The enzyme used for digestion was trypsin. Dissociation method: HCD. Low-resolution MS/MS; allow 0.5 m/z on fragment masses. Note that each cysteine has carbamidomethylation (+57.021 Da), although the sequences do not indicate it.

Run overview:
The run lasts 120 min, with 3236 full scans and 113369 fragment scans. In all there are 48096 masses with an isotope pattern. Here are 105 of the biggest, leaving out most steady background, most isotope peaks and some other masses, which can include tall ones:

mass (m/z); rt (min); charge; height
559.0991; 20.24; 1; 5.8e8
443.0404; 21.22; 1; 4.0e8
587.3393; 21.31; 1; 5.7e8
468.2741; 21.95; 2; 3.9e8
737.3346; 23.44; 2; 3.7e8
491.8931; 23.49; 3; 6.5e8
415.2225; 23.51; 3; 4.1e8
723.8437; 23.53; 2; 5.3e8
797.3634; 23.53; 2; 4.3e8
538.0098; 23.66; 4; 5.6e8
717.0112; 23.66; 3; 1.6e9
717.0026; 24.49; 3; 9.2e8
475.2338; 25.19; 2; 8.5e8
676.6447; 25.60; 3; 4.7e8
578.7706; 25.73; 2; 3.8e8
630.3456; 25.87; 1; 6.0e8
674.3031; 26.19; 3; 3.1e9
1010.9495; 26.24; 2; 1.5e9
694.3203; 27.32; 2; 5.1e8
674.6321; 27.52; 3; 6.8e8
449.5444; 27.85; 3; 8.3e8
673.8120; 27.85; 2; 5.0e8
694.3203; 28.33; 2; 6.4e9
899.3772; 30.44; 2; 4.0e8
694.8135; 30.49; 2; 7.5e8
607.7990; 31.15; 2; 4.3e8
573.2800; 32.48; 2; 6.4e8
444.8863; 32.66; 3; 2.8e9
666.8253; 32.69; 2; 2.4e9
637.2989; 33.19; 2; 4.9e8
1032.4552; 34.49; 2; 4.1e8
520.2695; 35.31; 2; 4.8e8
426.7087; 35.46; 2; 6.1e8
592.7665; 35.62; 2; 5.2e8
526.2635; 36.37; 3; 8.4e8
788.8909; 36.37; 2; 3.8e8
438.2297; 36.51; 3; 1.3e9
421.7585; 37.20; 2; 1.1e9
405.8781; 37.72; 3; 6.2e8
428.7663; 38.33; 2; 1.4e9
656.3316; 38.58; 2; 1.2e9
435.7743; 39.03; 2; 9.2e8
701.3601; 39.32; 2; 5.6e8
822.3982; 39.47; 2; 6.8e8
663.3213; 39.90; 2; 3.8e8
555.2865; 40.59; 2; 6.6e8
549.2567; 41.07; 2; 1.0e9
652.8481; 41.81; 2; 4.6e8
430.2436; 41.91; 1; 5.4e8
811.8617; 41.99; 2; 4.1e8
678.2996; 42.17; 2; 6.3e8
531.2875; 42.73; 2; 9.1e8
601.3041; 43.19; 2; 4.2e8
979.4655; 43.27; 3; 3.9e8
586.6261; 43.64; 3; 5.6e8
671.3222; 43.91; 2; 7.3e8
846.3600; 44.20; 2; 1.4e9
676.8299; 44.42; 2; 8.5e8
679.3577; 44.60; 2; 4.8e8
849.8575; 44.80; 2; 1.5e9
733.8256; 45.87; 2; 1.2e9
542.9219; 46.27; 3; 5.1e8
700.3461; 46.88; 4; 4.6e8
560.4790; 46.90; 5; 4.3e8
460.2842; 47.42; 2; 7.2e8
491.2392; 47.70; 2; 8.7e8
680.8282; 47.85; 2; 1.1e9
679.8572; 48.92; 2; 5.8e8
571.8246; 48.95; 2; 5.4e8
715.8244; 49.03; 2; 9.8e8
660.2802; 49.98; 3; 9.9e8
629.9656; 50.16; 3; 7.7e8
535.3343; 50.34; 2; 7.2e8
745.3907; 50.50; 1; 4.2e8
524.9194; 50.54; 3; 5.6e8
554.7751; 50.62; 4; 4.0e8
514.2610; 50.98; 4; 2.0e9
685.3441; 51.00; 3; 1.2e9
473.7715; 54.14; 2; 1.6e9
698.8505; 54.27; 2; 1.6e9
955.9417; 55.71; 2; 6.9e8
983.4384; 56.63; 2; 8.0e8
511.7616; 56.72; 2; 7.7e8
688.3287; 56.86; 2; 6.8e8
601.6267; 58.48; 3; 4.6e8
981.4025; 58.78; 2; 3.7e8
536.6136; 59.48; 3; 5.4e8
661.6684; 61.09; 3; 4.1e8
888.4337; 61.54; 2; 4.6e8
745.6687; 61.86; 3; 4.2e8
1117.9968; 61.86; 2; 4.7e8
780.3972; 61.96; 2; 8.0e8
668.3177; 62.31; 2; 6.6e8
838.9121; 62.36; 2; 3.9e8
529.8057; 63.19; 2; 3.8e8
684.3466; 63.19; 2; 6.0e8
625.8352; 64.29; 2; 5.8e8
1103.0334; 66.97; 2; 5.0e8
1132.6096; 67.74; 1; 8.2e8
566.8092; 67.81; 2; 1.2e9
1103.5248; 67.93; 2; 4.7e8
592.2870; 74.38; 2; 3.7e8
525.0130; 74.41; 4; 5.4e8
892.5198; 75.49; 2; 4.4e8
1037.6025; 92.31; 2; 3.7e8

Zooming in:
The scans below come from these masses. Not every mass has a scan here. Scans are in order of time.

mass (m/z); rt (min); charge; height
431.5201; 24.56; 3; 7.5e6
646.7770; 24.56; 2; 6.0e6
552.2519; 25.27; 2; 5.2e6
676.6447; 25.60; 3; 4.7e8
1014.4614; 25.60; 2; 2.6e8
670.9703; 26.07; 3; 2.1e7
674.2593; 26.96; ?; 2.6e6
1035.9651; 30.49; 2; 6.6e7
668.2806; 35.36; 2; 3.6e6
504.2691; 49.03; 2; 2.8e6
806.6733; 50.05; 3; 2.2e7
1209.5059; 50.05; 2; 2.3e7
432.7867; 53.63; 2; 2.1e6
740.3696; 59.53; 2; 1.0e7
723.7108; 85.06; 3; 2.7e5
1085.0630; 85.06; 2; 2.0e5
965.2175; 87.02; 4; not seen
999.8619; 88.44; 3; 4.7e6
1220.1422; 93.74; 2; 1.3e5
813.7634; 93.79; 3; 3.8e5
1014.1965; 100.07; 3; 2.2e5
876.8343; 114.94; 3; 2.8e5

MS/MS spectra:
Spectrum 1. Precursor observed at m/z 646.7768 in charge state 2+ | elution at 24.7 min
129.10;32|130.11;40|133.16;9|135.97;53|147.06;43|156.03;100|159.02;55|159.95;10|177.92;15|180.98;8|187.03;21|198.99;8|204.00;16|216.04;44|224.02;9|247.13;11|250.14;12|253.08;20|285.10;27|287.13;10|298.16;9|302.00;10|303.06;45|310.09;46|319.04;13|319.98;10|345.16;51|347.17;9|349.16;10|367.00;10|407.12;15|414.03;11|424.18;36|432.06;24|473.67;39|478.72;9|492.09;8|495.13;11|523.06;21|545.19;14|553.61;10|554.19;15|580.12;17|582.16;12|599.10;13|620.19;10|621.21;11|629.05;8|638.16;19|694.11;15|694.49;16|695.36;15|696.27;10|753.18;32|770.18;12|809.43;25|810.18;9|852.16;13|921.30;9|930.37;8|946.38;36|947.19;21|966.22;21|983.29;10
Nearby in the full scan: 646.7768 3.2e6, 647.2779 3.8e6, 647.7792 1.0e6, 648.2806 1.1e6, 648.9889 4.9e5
Fragment ions: 147.06 y1 +K; 310.09 y2 +Y; 424.18 y3 +N; 523.06 y4 +V; 580.12 y5 +G; 694.49 y6 +N; 809.43 y7 +D; 946.38 y8 +H; 473.67 y8++; 347.17 b2 +WC; 599.10 b4 +HD; 770.18 b6 +NG; 983.29 b8 +VN; 129.10 y1-H2O; 407.12 y3-NH3; 852.16 b7-NH3; 966.22 b8-NH3; 319.04 a2; 135.97 Y immonium; 947.19 y8 isotope
Likeliest peptide: WCHDNGVNYK
Confidence in the match: firm, 99%
Other candidates: -

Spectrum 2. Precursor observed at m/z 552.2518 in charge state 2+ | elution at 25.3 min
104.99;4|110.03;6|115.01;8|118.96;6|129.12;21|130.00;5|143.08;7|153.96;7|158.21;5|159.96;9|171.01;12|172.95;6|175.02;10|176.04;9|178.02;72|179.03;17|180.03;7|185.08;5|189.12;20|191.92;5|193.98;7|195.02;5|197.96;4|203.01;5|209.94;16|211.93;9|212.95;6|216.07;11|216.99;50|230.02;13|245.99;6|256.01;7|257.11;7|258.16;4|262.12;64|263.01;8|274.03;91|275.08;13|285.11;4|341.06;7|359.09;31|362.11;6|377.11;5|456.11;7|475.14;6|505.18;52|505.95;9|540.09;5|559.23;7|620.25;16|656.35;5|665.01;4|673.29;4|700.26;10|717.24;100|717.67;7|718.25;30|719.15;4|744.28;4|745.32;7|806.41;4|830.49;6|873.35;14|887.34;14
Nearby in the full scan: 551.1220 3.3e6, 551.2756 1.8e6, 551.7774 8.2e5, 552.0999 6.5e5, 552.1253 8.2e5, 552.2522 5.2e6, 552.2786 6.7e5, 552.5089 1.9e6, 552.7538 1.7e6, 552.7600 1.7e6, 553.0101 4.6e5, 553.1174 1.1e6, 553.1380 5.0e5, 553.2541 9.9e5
Fragment ions: 175.02 y1 +R; 262.12 y2 +S; 377.11 y3 +D; 505.18 y5 +GA; 620.25 y6 +D; 717.24 y7 +P; 830.49 y8 +L; 887.34 y9 +G; 216.99 b2 +SE; 274.03 b3 +G; 656.35 b7; 700.26 y7-NH3; 256.01 b3-H2O; 189.12 a2; 245.99 a3
Likeliest peptide: SEGLPDGADSR
Confidence in the match: firm, 99%
Other candidates: -

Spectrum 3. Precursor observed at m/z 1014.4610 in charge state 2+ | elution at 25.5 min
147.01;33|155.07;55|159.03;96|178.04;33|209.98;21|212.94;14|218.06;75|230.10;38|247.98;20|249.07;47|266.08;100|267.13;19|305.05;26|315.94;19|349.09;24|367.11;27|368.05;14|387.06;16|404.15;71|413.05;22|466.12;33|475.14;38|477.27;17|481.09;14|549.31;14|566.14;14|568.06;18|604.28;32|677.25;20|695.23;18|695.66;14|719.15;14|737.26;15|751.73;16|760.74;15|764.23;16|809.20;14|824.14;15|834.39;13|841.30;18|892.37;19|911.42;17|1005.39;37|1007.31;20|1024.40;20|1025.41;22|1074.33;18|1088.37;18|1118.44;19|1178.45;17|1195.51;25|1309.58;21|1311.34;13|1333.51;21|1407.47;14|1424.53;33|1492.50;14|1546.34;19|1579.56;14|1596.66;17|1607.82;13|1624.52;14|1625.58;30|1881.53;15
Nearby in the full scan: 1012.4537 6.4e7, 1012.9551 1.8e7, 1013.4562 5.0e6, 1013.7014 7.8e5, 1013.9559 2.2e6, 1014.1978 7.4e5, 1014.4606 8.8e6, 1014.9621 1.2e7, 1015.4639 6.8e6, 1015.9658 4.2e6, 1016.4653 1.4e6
Fragment ions: 147.01 y1 +K; 218.06 y2 +A; 404.15 y3 +W; 475.14 y4 +A; 604.28 y5 +E; 719.15 y6 +D; 1118.44 y10; 1333.51 y12 +NT; 266.08 b2 +HQ; 367.11 b3 +T; 466.12 b4 +V; 695.23 b6 +TQ; 809.20 b7 +N; 1024.40 b9 +TN; 1195.51 b11 +GN; 1309.58 b12 +N; 1424.53 b13 +D; 1624.52 b15 +EA; 387.06 y3-NH3; 247.98 b2-H2O; 249.07 b2-NH3; 349.09 b3-H2O; 549.31 b5-H2O; 677.25 b6-H2O; 892.37 b8-H2O; 1007.31 b9-NH3; 1178.45 b11-NH3; 1407.47 b13-NH3; 1596.66 a15; 1005.39 prec-H2O++; 159.03 W immonium
Likeliest peptide: HQTVTQNTNGNNDEAWAK
Confidence in the match: firm, 99%
Other candidates: -

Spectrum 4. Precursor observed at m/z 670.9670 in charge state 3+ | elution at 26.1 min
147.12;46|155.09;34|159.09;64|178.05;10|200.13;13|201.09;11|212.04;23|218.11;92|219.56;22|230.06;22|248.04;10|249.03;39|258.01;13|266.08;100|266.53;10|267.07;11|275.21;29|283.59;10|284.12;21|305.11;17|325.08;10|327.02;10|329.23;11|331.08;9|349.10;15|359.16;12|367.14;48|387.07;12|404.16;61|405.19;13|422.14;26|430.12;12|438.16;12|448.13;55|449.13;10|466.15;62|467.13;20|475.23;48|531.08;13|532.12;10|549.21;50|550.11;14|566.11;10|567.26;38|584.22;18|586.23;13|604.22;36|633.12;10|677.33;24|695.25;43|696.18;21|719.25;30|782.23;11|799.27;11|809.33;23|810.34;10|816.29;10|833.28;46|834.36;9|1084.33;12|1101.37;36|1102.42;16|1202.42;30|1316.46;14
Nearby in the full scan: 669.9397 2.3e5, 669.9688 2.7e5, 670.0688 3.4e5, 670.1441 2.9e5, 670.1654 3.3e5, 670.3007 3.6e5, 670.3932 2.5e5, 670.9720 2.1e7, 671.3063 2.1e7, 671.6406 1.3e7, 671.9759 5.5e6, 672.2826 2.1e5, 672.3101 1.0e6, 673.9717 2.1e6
Fragment ions: 147.12 y1 +K; 218.11 y2 +A; 404.16 y3 +W; 475.23 y4 +A; 604.22 y5 +E; 719.25 y6 +D; 833.28 y7 +N; 1101.37 y10 +NGN(-17.03); 1202.42 y11 +T; 1316.46 y12 +N; 266.08 b2 +HQ; 367.14 b3 +T; 466.15 b4 +V; 567.26 b5 +T; 284.12 b5++; 695.25 b6 +Q; 809.33 b7 +N; 200.13 y2-H2O; 586.23 y5-H2O; 816.29 y7-NH3; 1084.33 y10-NH3; 248.04 b2-H2O; 249.03 b2-NH3; 349.10 b3-H2O; 448.13 b4-H2O; 549.21 b5-H2O; 677.33 b6-H2O; 438.16 a4; 159.09 W immonium; 467.13 b4 isotope; 550.11 b5-H2O isotope; 696.18 b6 isotope; 810.34 b7 isotope; 834.36 y7 isotope; 1102.42 y10 isotope
Likeliest peptide: HQTVTQNTNGN(-17.03)NDEAWAK
Confidence in the match: speculative, 30%
Other candidates: HQTVTQNTN(-17.03)GNNDEAWAK [speculative, 30%]; HQTVTQNTNGNN(-17.03)DEAWAK [speculative, 10%]
The fragments leave the site open.

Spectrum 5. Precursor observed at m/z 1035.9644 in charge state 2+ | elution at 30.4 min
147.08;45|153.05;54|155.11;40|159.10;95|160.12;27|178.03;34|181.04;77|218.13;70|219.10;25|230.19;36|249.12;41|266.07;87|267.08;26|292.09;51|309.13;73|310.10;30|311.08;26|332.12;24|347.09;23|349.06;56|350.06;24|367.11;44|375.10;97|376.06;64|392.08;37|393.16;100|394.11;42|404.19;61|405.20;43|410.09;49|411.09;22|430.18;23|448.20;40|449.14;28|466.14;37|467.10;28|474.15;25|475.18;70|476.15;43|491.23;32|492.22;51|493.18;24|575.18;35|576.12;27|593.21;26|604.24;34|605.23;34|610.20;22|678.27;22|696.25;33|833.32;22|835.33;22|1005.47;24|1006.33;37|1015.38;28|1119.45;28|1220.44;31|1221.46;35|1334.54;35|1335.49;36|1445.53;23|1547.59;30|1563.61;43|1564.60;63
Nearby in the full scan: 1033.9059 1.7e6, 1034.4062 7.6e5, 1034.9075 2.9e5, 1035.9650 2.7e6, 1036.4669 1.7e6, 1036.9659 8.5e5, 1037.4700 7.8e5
Compared with scan 3, this peptide measures about 43.01 Da heavier. Recurring here: scan 3's y1, y2, y3, y4 and y5. Moved by the same mass: scan 3's b2 to 309.13, b3 to 410.09.
Fragment ions: 147.08 y1 +K; 218.13 y2 +A; 404.19 y3 +W; 475.18 y4 +A; 604.24 y5 +E; 833.32 y7 +ND; 181.04 b1 +(+43.01)-H; 309.13 b2 +Q; 410.09 b3 +T; 292.09 b2-NH3; 392.08 b3-H2O; 393.16 b3-NH3; 491.23 b4-H2O; 492.22 b4-NH3; 593.21 b5-NH3; 835.33 b7-NH3; 1334.54 b12-H2O; 153.05 a1; 610.20 b5 or y11++; 159.10 W immonium
Likeliest peptide: (+43.01)-HQTVTQNTNGNNDEAWAK
Confidence in the match: fair, 75%
Other candidates: -

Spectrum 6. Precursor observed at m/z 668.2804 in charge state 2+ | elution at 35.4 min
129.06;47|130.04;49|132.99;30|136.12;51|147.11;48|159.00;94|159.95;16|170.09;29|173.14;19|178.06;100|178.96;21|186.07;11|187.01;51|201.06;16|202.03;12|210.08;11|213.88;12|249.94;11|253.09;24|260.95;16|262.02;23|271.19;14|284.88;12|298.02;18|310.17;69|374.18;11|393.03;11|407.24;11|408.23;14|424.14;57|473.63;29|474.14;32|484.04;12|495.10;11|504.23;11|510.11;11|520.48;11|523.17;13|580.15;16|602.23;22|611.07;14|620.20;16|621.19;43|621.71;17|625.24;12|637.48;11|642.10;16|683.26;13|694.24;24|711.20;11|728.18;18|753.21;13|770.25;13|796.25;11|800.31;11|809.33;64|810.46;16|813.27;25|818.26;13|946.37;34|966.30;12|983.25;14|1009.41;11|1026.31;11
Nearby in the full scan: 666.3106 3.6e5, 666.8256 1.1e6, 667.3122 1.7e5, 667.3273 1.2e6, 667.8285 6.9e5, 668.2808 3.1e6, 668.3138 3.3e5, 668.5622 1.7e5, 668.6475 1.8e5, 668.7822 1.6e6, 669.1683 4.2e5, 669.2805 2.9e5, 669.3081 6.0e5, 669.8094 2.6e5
Against scan 1, the neutral mass is about 43.01 Da heavier. Shared peaks include scan 1's y2, y3, y4, y5, y6, y7, y8 and y8++. Shifted by that mass: that scan's b4 to 642.10, b6 to 813.27, b8 to 1026.31.
Fragment ions: 147.11 y1 +K; 310.17 y2 +Y; 424.14 y3 +N; 523.17 y4 +V; 580.15 y5 +G; 694.24 y6 +N; 809.33 y7 +D; 946.37 y8 +H; 474.14 y8++; 642.10 b4; 813.27 b6 +NG; 1026.31 b8 +VN; 129.06 y1-H2O; 130.04 y1-NH3; 796.25 b6-NH3; 1009.41 b8-NH3; 728.18 a5; 407.24 b6++ or y3-NH3; 136.12 Y immonium; 159.00 W immonium; 810.46 y7 isotope
Likeliest peptide: (+43.01)-WCHDNGVNYK
Confidence in the match: fair, 75%
Other candidates: -

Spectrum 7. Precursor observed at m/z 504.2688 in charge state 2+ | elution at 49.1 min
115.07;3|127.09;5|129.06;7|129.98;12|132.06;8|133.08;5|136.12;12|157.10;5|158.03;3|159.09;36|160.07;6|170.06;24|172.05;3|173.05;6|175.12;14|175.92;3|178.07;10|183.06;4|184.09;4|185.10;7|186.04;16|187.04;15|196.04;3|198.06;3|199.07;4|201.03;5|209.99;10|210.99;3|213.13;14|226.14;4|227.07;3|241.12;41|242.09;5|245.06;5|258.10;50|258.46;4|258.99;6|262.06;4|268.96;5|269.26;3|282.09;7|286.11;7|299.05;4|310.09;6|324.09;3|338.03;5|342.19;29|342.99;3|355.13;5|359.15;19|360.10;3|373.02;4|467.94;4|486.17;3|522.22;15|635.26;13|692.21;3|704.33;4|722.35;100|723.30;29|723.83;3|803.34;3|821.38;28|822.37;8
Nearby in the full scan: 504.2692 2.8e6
Fragment ions: 175.12 y1 +R; 262.06 y2 +S; 359.15 y3 +P; 522.22 y4 +Y; 635.26 y5 +L; 722.35 y6 +S; 821.38 y7 +V; 286.11 b2 +WV; 486.17 b4 +SL; 157.10 y1-H2O; 245.06 y2-NH3; 342.19 y3-NH3; 704.33 y6-H2O; 803.34 y7-H2O; 355.13 b3-H2O; 258.10 a2; 136.12 Y immonium; 360.10 y3 isotope; 723.30 y6 isotope; 822.37 y7 isotope
Likeliest peptide: WVSLYPSR
Confidence in the match: firm, 99%
Other candidates: -

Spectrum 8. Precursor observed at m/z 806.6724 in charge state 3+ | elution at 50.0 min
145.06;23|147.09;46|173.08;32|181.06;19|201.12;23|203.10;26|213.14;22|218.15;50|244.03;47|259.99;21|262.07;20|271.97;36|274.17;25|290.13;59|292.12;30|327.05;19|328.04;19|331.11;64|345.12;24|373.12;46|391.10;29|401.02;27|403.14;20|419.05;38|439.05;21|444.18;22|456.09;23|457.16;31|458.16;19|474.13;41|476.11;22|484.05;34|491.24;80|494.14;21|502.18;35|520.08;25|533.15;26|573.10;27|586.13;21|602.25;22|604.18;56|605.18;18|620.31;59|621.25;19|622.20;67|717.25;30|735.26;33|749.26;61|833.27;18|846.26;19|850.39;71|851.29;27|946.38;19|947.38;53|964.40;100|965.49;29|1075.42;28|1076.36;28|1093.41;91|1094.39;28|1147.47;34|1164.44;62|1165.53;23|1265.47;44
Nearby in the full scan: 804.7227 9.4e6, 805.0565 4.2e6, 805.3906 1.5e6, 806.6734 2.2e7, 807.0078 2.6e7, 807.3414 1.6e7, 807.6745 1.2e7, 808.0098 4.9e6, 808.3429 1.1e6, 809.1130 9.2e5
Fragment ions: 147.09 y1 +K; 218.15 y2 +A; 331.11 y3 +I; 491.24 y4 +C; 620.31 y5 +E; 749.26 y6 +E; 850.39 y7 +T; 964.40 y8 +N; 1093.41 y9 +E; 1164.44 y10 +A; 1265.47 y11 +T; 145.06 b2 +SG; 292.12 b3 +F; 494.14 b5 +SD; 622.20 b7 +GA; 735.26 b8 +I; 201.12 y2-NH3; 602.25 y5-H2O; 946.38 y8-H2O; 947.38 y8-NH3; 1075.42 y9-H2O; 1076.36 y9-NH3; 1147.47 y10-NH3; 274.17 b3-H2O; 476.11 b5-H2O; 533.15 b6-H2O; 604.18 b7-H2O; 717.25 b8-H2O; 846.26 b9-H2O; 833.27 y14-H2O++ or y7-NH3; 605.18 b7-H2O isotope; 621.25 y5 isotope; 851.29 y7 isotope; 965.49 y8 isotope; 1094.39 y9 isotope; 1165.53 y10 isotope
Likeliest peptide: SGFSDGAIECETAENTEECIAK
Confidence in the match: firm, 99%
Other candidates: -

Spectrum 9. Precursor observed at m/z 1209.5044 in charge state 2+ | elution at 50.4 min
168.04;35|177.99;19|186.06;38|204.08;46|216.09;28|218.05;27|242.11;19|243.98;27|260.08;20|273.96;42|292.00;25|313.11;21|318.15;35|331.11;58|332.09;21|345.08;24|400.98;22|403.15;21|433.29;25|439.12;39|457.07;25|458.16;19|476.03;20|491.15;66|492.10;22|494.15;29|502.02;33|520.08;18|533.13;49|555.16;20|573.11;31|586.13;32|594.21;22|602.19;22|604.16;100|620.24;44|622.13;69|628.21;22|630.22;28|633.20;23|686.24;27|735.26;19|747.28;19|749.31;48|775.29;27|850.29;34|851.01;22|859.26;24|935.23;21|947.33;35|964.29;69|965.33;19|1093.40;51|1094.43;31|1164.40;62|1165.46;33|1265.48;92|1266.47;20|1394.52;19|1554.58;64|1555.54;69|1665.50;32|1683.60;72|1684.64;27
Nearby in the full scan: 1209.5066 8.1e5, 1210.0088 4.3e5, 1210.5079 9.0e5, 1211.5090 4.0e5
The same neutral mass as scan 8, at another charge and at about the same time. The peaks in common include that scan's y4, y5, y6, y7, y8, y9, y10 and y11.
Fragment ions: 218.05 y2 +AK; 331.11 y3 +I; 491.15 y4 +C; 620.24 y5 +E; 749.31 y6 +E; 850.29 y7 +T; 964.29 y8 +N; 1093.40 y9 +E; 1164.40 y10 +A; 1265.48 y11 +T; 633.20 y11++; 1394.52 y12 +E; 1554.58 y13 +C; 1683.60 y14 +E; 292.00 b3 +SGF; 494.15 b5 +SD; 622.13 b7 +GA; 735.26 b8 +I; 313.11 y3-H2O; 602.19 y5-H2O; 947.33 y8-NH3; 273.96 b3-H2O; 476.03 b5-H2O; 533.13 b6-H2O; 604.16 b7-H2O; 594.21 a7; 492.10 y4 isotope; 965.33 y8 isotope; 1094.43 y9 isotope; 1165.46 y10 isotope; 1266.47 y11 isotope; 1555.54 y13 isotope; 1684.64 y14 isotope
Likeliest peptide: SGFSDGAIECETAENTEECIAK
Confidence in the match: firm, 99%
Other candidates: -

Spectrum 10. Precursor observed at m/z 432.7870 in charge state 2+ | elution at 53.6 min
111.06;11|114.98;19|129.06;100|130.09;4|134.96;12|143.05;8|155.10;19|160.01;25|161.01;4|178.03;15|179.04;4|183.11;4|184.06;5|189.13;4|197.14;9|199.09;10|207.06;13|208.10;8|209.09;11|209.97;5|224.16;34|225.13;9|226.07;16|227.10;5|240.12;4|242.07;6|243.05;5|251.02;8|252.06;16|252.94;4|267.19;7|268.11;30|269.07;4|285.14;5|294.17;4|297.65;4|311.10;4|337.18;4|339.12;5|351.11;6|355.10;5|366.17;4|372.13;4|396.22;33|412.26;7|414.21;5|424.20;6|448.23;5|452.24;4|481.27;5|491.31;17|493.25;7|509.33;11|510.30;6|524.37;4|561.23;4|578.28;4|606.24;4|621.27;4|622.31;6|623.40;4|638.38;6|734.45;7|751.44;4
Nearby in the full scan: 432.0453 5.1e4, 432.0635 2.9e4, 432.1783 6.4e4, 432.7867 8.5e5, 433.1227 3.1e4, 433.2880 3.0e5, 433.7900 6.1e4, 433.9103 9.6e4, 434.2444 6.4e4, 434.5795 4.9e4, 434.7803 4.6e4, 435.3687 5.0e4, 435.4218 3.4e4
Fragment ions: 242.07 b2 +QL; 355.10 b3 +I; 129.06 y1-H2O; 267.19 y2-NH3; 224.16 b2-H2O; 337.18 b3-H2O
Likeliest peptide: QLILLHK
Confidence in the match: tentative, 60%
Other candidates: -

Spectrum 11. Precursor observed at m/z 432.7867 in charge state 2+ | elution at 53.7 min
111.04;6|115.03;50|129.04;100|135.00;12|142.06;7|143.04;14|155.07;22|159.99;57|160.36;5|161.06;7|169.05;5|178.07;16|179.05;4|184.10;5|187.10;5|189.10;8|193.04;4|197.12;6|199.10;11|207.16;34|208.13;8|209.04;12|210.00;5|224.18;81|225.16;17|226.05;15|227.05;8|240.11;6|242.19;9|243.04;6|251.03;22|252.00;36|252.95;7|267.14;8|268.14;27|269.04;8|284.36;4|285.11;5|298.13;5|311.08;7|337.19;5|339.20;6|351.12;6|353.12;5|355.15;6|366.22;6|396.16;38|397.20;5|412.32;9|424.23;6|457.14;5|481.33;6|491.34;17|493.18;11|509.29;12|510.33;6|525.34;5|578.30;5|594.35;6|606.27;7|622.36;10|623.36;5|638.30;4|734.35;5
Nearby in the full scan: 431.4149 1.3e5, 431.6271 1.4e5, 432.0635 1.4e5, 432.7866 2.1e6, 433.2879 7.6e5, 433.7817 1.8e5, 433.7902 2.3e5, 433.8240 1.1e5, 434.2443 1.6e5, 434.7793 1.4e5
Fragment ions: 284.36 y2 +HK; 242.19 b2 +QL; 355.15 b3 +I; 129.04 y1-H2O; 267.14 y2-NH3; 224.18 b2-H2O; 337.19 b3-H2O
Likeliest peptide: QLILLHK
Confidence in the match: good, 90%
Other candidates: -

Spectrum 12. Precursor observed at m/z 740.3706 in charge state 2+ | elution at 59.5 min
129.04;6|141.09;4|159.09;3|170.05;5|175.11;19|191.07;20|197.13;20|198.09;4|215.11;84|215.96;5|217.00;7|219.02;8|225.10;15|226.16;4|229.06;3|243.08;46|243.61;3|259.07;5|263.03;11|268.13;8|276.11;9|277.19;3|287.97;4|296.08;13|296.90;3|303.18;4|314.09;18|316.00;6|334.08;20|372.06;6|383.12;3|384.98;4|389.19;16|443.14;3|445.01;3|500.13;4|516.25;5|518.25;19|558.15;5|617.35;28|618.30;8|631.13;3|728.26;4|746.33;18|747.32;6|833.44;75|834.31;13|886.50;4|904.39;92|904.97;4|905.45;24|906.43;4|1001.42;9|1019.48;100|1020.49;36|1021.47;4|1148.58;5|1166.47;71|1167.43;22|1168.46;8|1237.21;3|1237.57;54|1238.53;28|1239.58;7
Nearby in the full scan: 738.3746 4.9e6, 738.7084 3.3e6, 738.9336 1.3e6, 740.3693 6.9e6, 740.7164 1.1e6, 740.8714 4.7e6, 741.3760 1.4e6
Fragment ions: 175.11 y1 +R; 276.11 y2 +T; 389.19 y3 +L; 518.25 y4 +E; 617.35 y5 +V; 746.33 y6 +E; 833.44 y7 +S; 904.39 y8 +A; 1019.48 y9 +D; 1166.47 y10 +F; 1237.57 y11 +A; 243.08 b2 +EL; 314.09 b3 +A; 259.07 y2-NH3; 728.26 y6-H2O; 886.50 y8-H2O; 1001.42 y9-H2O; 1148.58 y10-H2O; 225.10 b2-H2O; 296.08 b3-H2O; 443.14 b4-H2O; 558.15 b5-H2O; 215.11 a2; 618.30 y5 isotope; 747.32 y6 isotope; 834.31 y7 isotope; 1020.49 y9 isotope; 1167.43 y10 isotope; 1238.53 y11 isotope
Likeliest peptide: ELAFDASEVELTR
Confidence in the match: firm, 99%
Other candidates: -

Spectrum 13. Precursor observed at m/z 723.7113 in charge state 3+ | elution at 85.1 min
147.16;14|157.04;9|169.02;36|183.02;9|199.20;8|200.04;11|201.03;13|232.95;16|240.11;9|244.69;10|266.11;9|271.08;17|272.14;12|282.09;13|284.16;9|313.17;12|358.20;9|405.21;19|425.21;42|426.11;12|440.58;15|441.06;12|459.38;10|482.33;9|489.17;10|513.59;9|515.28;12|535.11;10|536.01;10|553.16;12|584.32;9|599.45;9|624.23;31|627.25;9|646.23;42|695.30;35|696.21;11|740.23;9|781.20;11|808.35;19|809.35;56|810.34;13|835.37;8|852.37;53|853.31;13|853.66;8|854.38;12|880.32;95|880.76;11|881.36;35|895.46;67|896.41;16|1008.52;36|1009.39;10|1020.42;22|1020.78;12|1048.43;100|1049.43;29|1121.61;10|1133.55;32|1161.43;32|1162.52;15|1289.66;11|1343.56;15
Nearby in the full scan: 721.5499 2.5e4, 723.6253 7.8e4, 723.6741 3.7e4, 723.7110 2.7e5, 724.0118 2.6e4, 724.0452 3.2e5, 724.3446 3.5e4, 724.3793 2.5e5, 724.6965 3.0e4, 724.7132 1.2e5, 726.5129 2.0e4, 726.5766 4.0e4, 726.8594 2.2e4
Fragment ions: 147.16 y1 +K; 425.21 y3 +YD; 553.16 y4 +Q; 624.23 y5 +A; 695.30 y6 +A; 808.35 y7 +L; 895.46 y8 +S; 1008.52 y9 +L; 1121.61 y10 +I; 1289.66 y12 +PA; 271.08 b2 +RN; 515.28 b4 +PF; 646.23 b5 +M; 809.35 b6 +Y; 880.32 b7 +A; 440.58 b7++; 489.17 b8++ +P; 1048.43 b9 +A; 1161.43 b10 +I; 852.37 a7; 426.11 y3 isotope; 696.21 y6 isotope; 810.34 b6 isotope; 896.41 y8 isotope; 1009.39 y9 isotope; 1049.43 b9 isotope; 1162.52 b10 isotope
Likeliest peptide: RNPFMYAPAILSLAAQYDK
Confidence in the match: firm, 99%
Other candidates: -

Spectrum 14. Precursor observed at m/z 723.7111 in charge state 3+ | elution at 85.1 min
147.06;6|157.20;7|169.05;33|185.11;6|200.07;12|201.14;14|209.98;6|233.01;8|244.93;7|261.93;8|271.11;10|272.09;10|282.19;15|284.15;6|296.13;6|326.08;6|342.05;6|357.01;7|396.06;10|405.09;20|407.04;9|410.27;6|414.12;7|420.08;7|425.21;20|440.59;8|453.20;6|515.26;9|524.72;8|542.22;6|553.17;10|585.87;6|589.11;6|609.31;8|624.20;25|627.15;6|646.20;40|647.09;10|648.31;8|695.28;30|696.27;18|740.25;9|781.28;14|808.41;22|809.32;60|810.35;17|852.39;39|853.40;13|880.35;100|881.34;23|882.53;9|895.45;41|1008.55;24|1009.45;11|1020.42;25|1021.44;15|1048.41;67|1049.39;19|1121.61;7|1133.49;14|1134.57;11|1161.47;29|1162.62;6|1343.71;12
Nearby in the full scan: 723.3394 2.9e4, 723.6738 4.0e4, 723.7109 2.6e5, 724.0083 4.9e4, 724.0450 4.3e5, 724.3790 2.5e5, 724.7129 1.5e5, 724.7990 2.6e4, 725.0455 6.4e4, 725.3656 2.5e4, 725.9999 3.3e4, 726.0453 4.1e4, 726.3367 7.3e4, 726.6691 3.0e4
The same precursor as scan 13 and at about the same time. The peaks in common include scan 13's y3, y4, y5, y6, y7, y8, y9 and y10.
Fragment ions: 147.06 y1 +K; 425.21 y3 +YD; 553.17 y4 +Q; 624.20 y5 +A; 695.28 y6 +A; 808.41 y7 +L; 895.45 y8 +S; 1008.55 y9 +L; 1121.61 y10 +I; 271.11 b2 +RN; 515.26 b4 +PF; 646.20 b5 +M; 809.32 b6 +Y; 880.35 b7 +A; 440.59 b7++; 1048.41 b9 +PA; 524.72 b9++; 1161.47 b10 +I; 852.39 a7; 405.09 b6++ or y7++; 1343.71 y13-NH3 or b12-H2O; 647.09 b5 isotope; 810.35 b6 isotope; 881.34 b7 isotope; 1009.45 y9 isotope; 1049.39 b9 isotope; 1162.62 b10 isotope
Likeliest peptide: RNPFMYAPAILSLAAQYDK
Confidence in the match: firm, 99%
Other candidates: -

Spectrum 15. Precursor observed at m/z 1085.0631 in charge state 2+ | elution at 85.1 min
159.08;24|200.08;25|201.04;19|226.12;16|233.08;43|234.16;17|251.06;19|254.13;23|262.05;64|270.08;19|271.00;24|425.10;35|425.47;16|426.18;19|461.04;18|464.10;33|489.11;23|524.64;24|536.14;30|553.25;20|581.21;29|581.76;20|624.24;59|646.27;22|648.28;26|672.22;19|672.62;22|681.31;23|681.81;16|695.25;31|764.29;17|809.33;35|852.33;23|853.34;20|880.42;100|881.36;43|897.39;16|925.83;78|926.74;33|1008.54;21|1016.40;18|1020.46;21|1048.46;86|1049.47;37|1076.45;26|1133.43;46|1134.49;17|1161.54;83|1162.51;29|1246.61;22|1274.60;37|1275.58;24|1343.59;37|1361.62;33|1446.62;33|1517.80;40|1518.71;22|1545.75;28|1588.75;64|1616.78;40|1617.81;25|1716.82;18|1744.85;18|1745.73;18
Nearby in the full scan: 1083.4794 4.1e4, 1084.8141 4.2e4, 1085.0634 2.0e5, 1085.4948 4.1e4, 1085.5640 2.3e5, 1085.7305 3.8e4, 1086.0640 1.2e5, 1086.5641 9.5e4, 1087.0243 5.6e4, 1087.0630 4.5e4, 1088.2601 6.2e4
Same neutral mass as scan 14, in a different charge state and at about the same time. Recurring here: scan 14's b7, b9, b10, y3, y4, y5, y6 and y9.
Fragment ions: 262.05 y2 +DK; 425.10 y3 +Y; 553.25 y4 +Q; 624.24 y5 +A; 695.25 y6 +A; 1008.54 y9 +LSL; 271.00 b2 +RN; 646.27 b5 +PFM; 809.33 b6 +Y; 880.42 b7 +A; 1048.46 b9 +PA; 1161.54 b10 +I; 581.21 b10++; 1274.60 b11 +L; 1361.62 b12 +S; 1545.75 b14 +LA; 1616.78 b15 +A; 1744.85 b16 +Q; 536.14 y4-NH3; 254.13 b2-NH3; 1343.59 b12-H2O; 852.33 a7; 1020.46 a9; 1246.61 a11; 1716.82 a16; 681.31 b12++ or y13++; 881.36 b7 isotope; 1049.47 b9 isotope; 1162.51 b10 isotope; 1275.58 b11 isotope; 1617.81 b15 isotope; 1745.73 b16 isotope
Likeliest peptide: RNPFMYAPAILSLAAQYDK
Confidence in the match: firm, 99%
Other candidates: -

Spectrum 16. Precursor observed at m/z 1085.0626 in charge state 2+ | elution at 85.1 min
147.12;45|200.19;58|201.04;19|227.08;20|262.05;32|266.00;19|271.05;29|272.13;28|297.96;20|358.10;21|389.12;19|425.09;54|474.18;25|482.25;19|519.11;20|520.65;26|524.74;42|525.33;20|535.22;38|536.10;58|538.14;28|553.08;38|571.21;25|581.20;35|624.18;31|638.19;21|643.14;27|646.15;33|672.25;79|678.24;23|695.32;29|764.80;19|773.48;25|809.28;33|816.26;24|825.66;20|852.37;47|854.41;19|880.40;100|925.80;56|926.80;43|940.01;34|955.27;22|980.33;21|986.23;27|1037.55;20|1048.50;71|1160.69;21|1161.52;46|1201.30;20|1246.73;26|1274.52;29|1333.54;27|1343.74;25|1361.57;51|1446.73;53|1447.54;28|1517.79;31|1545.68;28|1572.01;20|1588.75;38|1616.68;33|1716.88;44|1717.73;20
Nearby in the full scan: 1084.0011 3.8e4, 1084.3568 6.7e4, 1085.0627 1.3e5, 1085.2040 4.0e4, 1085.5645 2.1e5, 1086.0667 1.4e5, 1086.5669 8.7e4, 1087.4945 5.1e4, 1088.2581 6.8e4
The same neutral mass as scan 14, at another charge and at about the same time. Shared peaks include scan 14's b9, b9++, b10, y1, y3, y4, y5 and y6.
Fragment ions: 147.12 y1 +K; 262.05 y2 +D; 425.09 y3 +Y; 553.08 y4 +Q; 624.18 y5 +A; 695.32 y6 +A; 271.05 b2 +RN; 646.15 b5 +PFM; 809.28 b6 +Y; 880.40 b7 +A; 1048.50 b9 +PA; 524.74 b9++; 1161.52 b10 +I; 581.20 b10++; 1274.52 b11 +L; 1361.57 b12 +S; 1545.68 b14 +LA; 773.48 b14++; 1616.68 b15 +A; 678.24 y6-NH3; 852.37 a7; 1333.54 a12; 1343.74 b12-H2O or y13-NH3
Likeliest peptide: RNPFMYAPAILSLAAQYDK
Confidence in the match: firm, 99%
Other candidates: -

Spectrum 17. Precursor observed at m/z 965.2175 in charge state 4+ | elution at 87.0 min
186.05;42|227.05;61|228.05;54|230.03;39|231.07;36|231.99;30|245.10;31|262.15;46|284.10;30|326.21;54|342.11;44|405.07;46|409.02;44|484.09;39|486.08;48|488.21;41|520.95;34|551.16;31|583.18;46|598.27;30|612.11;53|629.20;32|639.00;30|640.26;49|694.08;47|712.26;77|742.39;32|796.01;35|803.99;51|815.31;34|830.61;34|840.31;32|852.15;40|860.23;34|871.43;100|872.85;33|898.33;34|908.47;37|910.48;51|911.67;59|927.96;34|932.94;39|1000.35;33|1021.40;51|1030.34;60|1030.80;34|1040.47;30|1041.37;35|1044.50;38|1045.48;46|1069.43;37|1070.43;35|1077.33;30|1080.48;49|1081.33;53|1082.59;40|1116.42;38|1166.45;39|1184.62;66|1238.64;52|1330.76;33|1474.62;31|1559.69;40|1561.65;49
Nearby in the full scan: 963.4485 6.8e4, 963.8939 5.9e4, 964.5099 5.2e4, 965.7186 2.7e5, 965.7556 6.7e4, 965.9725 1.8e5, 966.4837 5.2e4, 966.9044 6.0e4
Fragment ions: 484.09 y4; 583.18 y5 +V; 712.26 y6 +E; 1040.47 y9 +DNV; 1559.69 y13; 1080.48 y18++; 840.31 y21+++ +QDD; 186.05 b2 +GK; 612.11 b6; 871.43 b8 +CV; 1069.43 b10 +VV; 898.33 b17++; 1184.62 b11 or b22-H2O++
Likeliest peptide: GKPEVTCVVVDVGQDDPEVQFSWFVDNVEVHTAR
Confidence in the match: good, 90%
Other candidates: -

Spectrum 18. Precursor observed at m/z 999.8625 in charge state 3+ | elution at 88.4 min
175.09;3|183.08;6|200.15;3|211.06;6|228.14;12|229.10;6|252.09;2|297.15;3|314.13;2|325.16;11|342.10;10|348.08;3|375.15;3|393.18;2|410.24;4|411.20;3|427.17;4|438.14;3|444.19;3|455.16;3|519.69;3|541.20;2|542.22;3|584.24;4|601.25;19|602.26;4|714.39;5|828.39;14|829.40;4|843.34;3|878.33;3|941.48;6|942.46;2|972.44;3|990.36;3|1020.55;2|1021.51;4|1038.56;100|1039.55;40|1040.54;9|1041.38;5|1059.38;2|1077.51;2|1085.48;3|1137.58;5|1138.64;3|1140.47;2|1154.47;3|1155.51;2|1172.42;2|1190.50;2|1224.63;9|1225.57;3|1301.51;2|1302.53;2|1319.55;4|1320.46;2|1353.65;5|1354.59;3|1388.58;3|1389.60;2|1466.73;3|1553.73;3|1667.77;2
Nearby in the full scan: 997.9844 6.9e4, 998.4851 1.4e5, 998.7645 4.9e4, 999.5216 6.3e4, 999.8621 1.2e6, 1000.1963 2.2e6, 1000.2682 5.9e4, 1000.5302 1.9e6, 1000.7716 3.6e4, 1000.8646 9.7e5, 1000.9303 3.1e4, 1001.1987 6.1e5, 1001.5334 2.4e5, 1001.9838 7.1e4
Fragment ions: 175.09 y1 +R; 375.15 y3 +SL; 601.25 y5 +PE; 714.39 y6 +L; 828.39 y7 +N; 941.48 y8 +L; 1038.56 y9 +P; 519.69 y9++; 1137.58 y10 +V; 1224.63 y11 +S; 1353.65 y12 +E; 1466.73 y13 +L; 1553.73 y14 +S; 1667.77 y15 +N; 228.14 b2 +LN; 342.10 b3 +N; 455.16 b4 +L; 542.22 b5 +S; 1085.48 b19++; 584.24 y5-NH3; 1021.51 y9-NH3; 211.06 b2-NH3; 325.16 b3-NH3; 438.14 b4-NH3; 200.15 a2; 314.13 a3; 427.17 a4; 602.26 y5 isotope; 829.40 y7 isotope; 942.46 y8 isotope; 1039.55 y9 isotope; 1138.64 y10 isotope; 1225.57 y11 isotope; 1354.59 y12 isotope
Likeliest peptide: LNNLSFLYLDHNSLESVPLNLPESLR
Confidence in the match: firm, 99%
Other candidates: -

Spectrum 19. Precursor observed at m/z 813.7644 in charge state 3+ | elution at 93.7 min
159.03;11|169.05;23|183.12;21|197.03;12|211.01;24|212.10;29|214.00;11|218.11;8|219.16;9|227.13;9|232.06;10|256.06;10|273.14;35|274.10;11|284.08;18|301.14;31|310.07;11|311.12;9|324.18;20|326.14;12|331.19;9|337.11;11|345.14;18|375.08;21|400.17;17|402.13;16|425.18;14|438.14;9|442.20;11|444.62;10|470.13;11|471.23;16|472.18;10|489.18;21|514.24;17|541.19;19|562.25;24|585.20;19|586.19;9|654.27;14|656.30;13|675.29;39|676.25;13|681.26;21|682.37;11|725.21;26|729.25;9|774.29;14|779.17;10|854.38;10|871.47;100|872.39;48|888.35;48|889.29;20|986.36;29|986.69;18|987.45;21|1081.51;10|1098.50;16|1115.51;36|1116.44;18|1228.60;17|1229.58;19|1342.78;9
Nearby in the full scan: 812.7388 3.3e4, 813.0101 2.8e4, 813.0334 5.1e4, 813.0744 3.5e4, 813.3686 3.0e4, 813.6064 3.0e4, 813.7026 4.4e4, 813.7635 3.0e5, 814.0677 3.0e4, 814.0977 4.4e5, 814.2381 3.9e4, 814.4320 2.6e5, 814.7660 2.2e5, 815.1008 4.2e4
Fragment ions: 218.11 y2 +AK; 331.19 y3 +I; 402.13 y4 +A; 562.25 y5 +C; 675.29 y6 +L; 774.29 y7 +V; 871.47 y8 +P; 986.36 y9 +D; 1115.51 y10 +E; 1228.60 y11 +L; 301.14 b2 +NW; 400.17 b3 +V; 514.24 b4 +N; 725.21 b6 +PN; 888.35 b7 +Y; 1098.50 b9 +PI; 284.08 b2-NH3; 273.14 a2; 159.03 W immonium; 676.25 y6 isotope; 872.39 y8 isotope; 889.29 b7 isotope; 1116.44 y10 isotope
Likeliest peptide: NWVNPNYPILLEDPVLCAIAK
Confidence in the match: firm, 99%
Other candidates: -

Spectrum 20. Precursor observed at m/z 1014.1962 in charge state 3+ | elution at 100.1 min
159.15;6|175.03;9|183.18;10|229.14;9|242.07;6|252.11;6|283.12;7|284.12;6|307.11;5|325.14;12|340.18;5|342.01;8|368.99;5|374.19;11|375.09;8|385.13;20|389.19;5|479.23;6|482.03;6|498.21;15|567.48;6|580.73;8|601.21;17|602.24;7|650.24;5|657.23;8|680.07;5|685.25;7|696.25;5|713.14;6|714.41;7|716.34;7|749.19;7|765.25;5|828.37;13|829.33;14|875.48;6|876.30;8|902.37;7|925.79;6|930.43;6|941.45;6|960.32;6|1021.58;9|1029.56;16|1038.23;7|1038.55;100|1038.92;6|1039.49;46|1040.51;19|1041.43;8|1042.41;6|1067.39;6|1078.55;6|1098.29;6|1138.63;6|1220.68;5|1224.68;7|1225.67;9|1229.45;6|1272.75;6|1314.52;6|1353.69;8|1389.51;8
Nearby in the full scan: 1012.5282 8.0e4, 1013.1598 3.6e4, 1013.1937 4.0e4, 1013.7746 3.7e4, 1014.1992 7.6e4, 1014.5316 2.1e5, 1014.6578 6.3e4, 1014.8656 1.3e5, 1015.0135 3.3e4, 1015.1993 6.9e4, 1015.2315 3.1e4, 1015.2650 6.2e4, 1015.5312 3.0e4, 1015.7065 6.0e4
Relative to scan 18, the neutral mass is about 43.00 Da heavier. The peaks in common include that scan's y1, y5, y6, y7, y8, y9, y11 and y12. Moved by the same mass: scan 18's b3 to 385.13, b4 to 498.21.
Fragment ions: 175.03 y1 +R; 601.21 y5; 714.41 y6 +L; 828.37 y7 +N; 941.45 y8 +L; 1038.55 y9 +P; 1224.68 y11 +SV; 1353.69 y12 +E; 385.13 b3 +(+43.01)-LNN; 498.21 b4 +L; 1220.68 b21++; 696.25 y6-H2O; 1021.58 y9-NH3; 602.24 y5 isotope
Likeliest peptide: (+43.01)-LNNLSFLYLDHNSLESVPLNLPESLR
Confidence in the match: good, 90%
Other candidates: -

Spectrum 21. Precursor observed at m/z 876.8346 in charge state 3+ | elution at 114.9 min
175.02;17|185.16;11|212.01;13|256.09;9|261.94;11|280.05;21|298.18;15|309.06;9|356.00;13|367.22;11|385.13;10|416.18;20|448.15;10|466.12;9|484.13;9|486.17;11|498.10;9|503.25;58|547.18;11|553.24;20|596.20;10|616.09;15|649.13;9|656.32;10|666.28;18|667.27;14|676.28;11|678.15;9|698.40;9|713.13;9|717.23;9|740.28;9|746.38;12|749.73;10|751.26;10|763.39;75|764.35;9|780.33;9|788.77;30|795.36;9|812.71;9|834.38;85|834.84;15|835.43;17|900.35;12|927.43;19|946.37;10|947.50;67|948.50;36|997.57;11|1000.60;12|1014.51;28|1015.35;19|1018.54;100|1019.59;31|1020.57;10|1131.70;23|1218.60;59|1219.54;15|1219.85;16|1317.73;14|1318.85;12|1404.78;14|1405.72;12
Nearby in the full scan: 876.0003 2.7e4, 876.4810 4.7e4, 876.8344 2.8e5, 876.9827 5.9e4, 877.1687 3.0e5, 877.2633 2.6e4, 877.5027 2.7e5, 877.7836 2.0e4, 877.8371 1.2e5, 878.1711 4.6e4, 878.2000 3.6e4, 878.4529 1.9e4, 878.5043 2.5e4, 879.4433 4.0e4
Fragment ions: 175.02 y1 +R; 416.18 y4 +LGA; 503.25 y5 +S; 763.39 y7 +FL; 834.38 y8 +A; 947.50 y9 +L; 1018.54 y10 +A; 1131.70 y11 +I; 1218.60 y12 +S; 1317.73 y13 +V; 1404.78 y14 +S; 212.01 b2 +NP; 780.33 b7; 927.43 b8 +F; 1014.51 b9 +S; 656.32 b12++ +PLS; 486.17 y5-NH3; 746.38 y7-NH3; 309.06 b3-NH3; 298.18 a3; 764.35 y7 isotope; 948.50 y9 isotope; 1015.35 b9 isotope; 1019.59 y10 isotope; 1219.54 y12 isotope; 1318.85 y13 isotope; 1405.72 y14 isotope
Likeliest peptide: NPNKNVIFSPLSVSIALAFLSLGAR
Confidence in the match: firm, 99%
Other candidates: -

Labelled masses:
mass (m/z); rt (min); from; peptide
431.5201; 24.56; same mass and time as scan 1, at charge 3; WCHDNGVNYK
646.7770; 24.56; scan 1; WCHDNGVNYK
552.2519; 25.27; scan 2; SEGLPDGADSR
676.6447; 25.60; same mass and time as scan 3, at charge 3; HQTVTQNTNGNNDEAWAK
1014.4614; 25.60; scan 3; HQTVTQNTNGNNDEAWAK
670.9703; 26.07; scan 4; HQTVTQNTNGN(-17.03)NDEAWAK (only a guess)
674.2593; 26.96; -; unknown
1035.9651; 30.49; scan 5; (+43.01)-HQTVTQNTNGNNDEAWAK (uncertain)
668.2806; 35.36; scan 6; (+43.01)-WCHDNGVNYK (uncertain)
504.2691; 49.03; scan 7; WVSLYPSR
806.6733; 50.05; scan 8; SGFSDGAIECETAENTEECIAK
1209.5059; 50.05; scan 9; SGFSDGAIECETAENTEECIAK
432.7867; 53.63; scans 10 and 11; QLILLHK
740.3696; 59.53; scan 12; ELAFDASEVELTR
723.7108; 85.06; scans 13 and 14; RNPFMYAPAILSLAAQYDK
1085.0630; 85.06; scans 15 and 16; RNPFMYAPAILSLAAQYDK
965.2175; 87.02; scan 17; GKPEVTCVVVDVGQDDPEVQFSWFVDNVEVHTAR
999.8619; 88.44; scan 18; LNNLSFLYLDHNSLESVPLNLPESLR
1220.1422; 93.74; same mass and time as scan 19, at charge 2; NWVNPNYPILLEDPVLCAIAK
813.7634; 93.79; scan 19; NWVNPNYPILLEDPVLCAIAK
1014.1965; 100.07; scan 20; (+43.01)-LNNLSFLYLDHNSLESVPLNLPESLR
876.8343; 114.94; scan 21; NPNKNVIFSPLSVSIALAFLSLGAR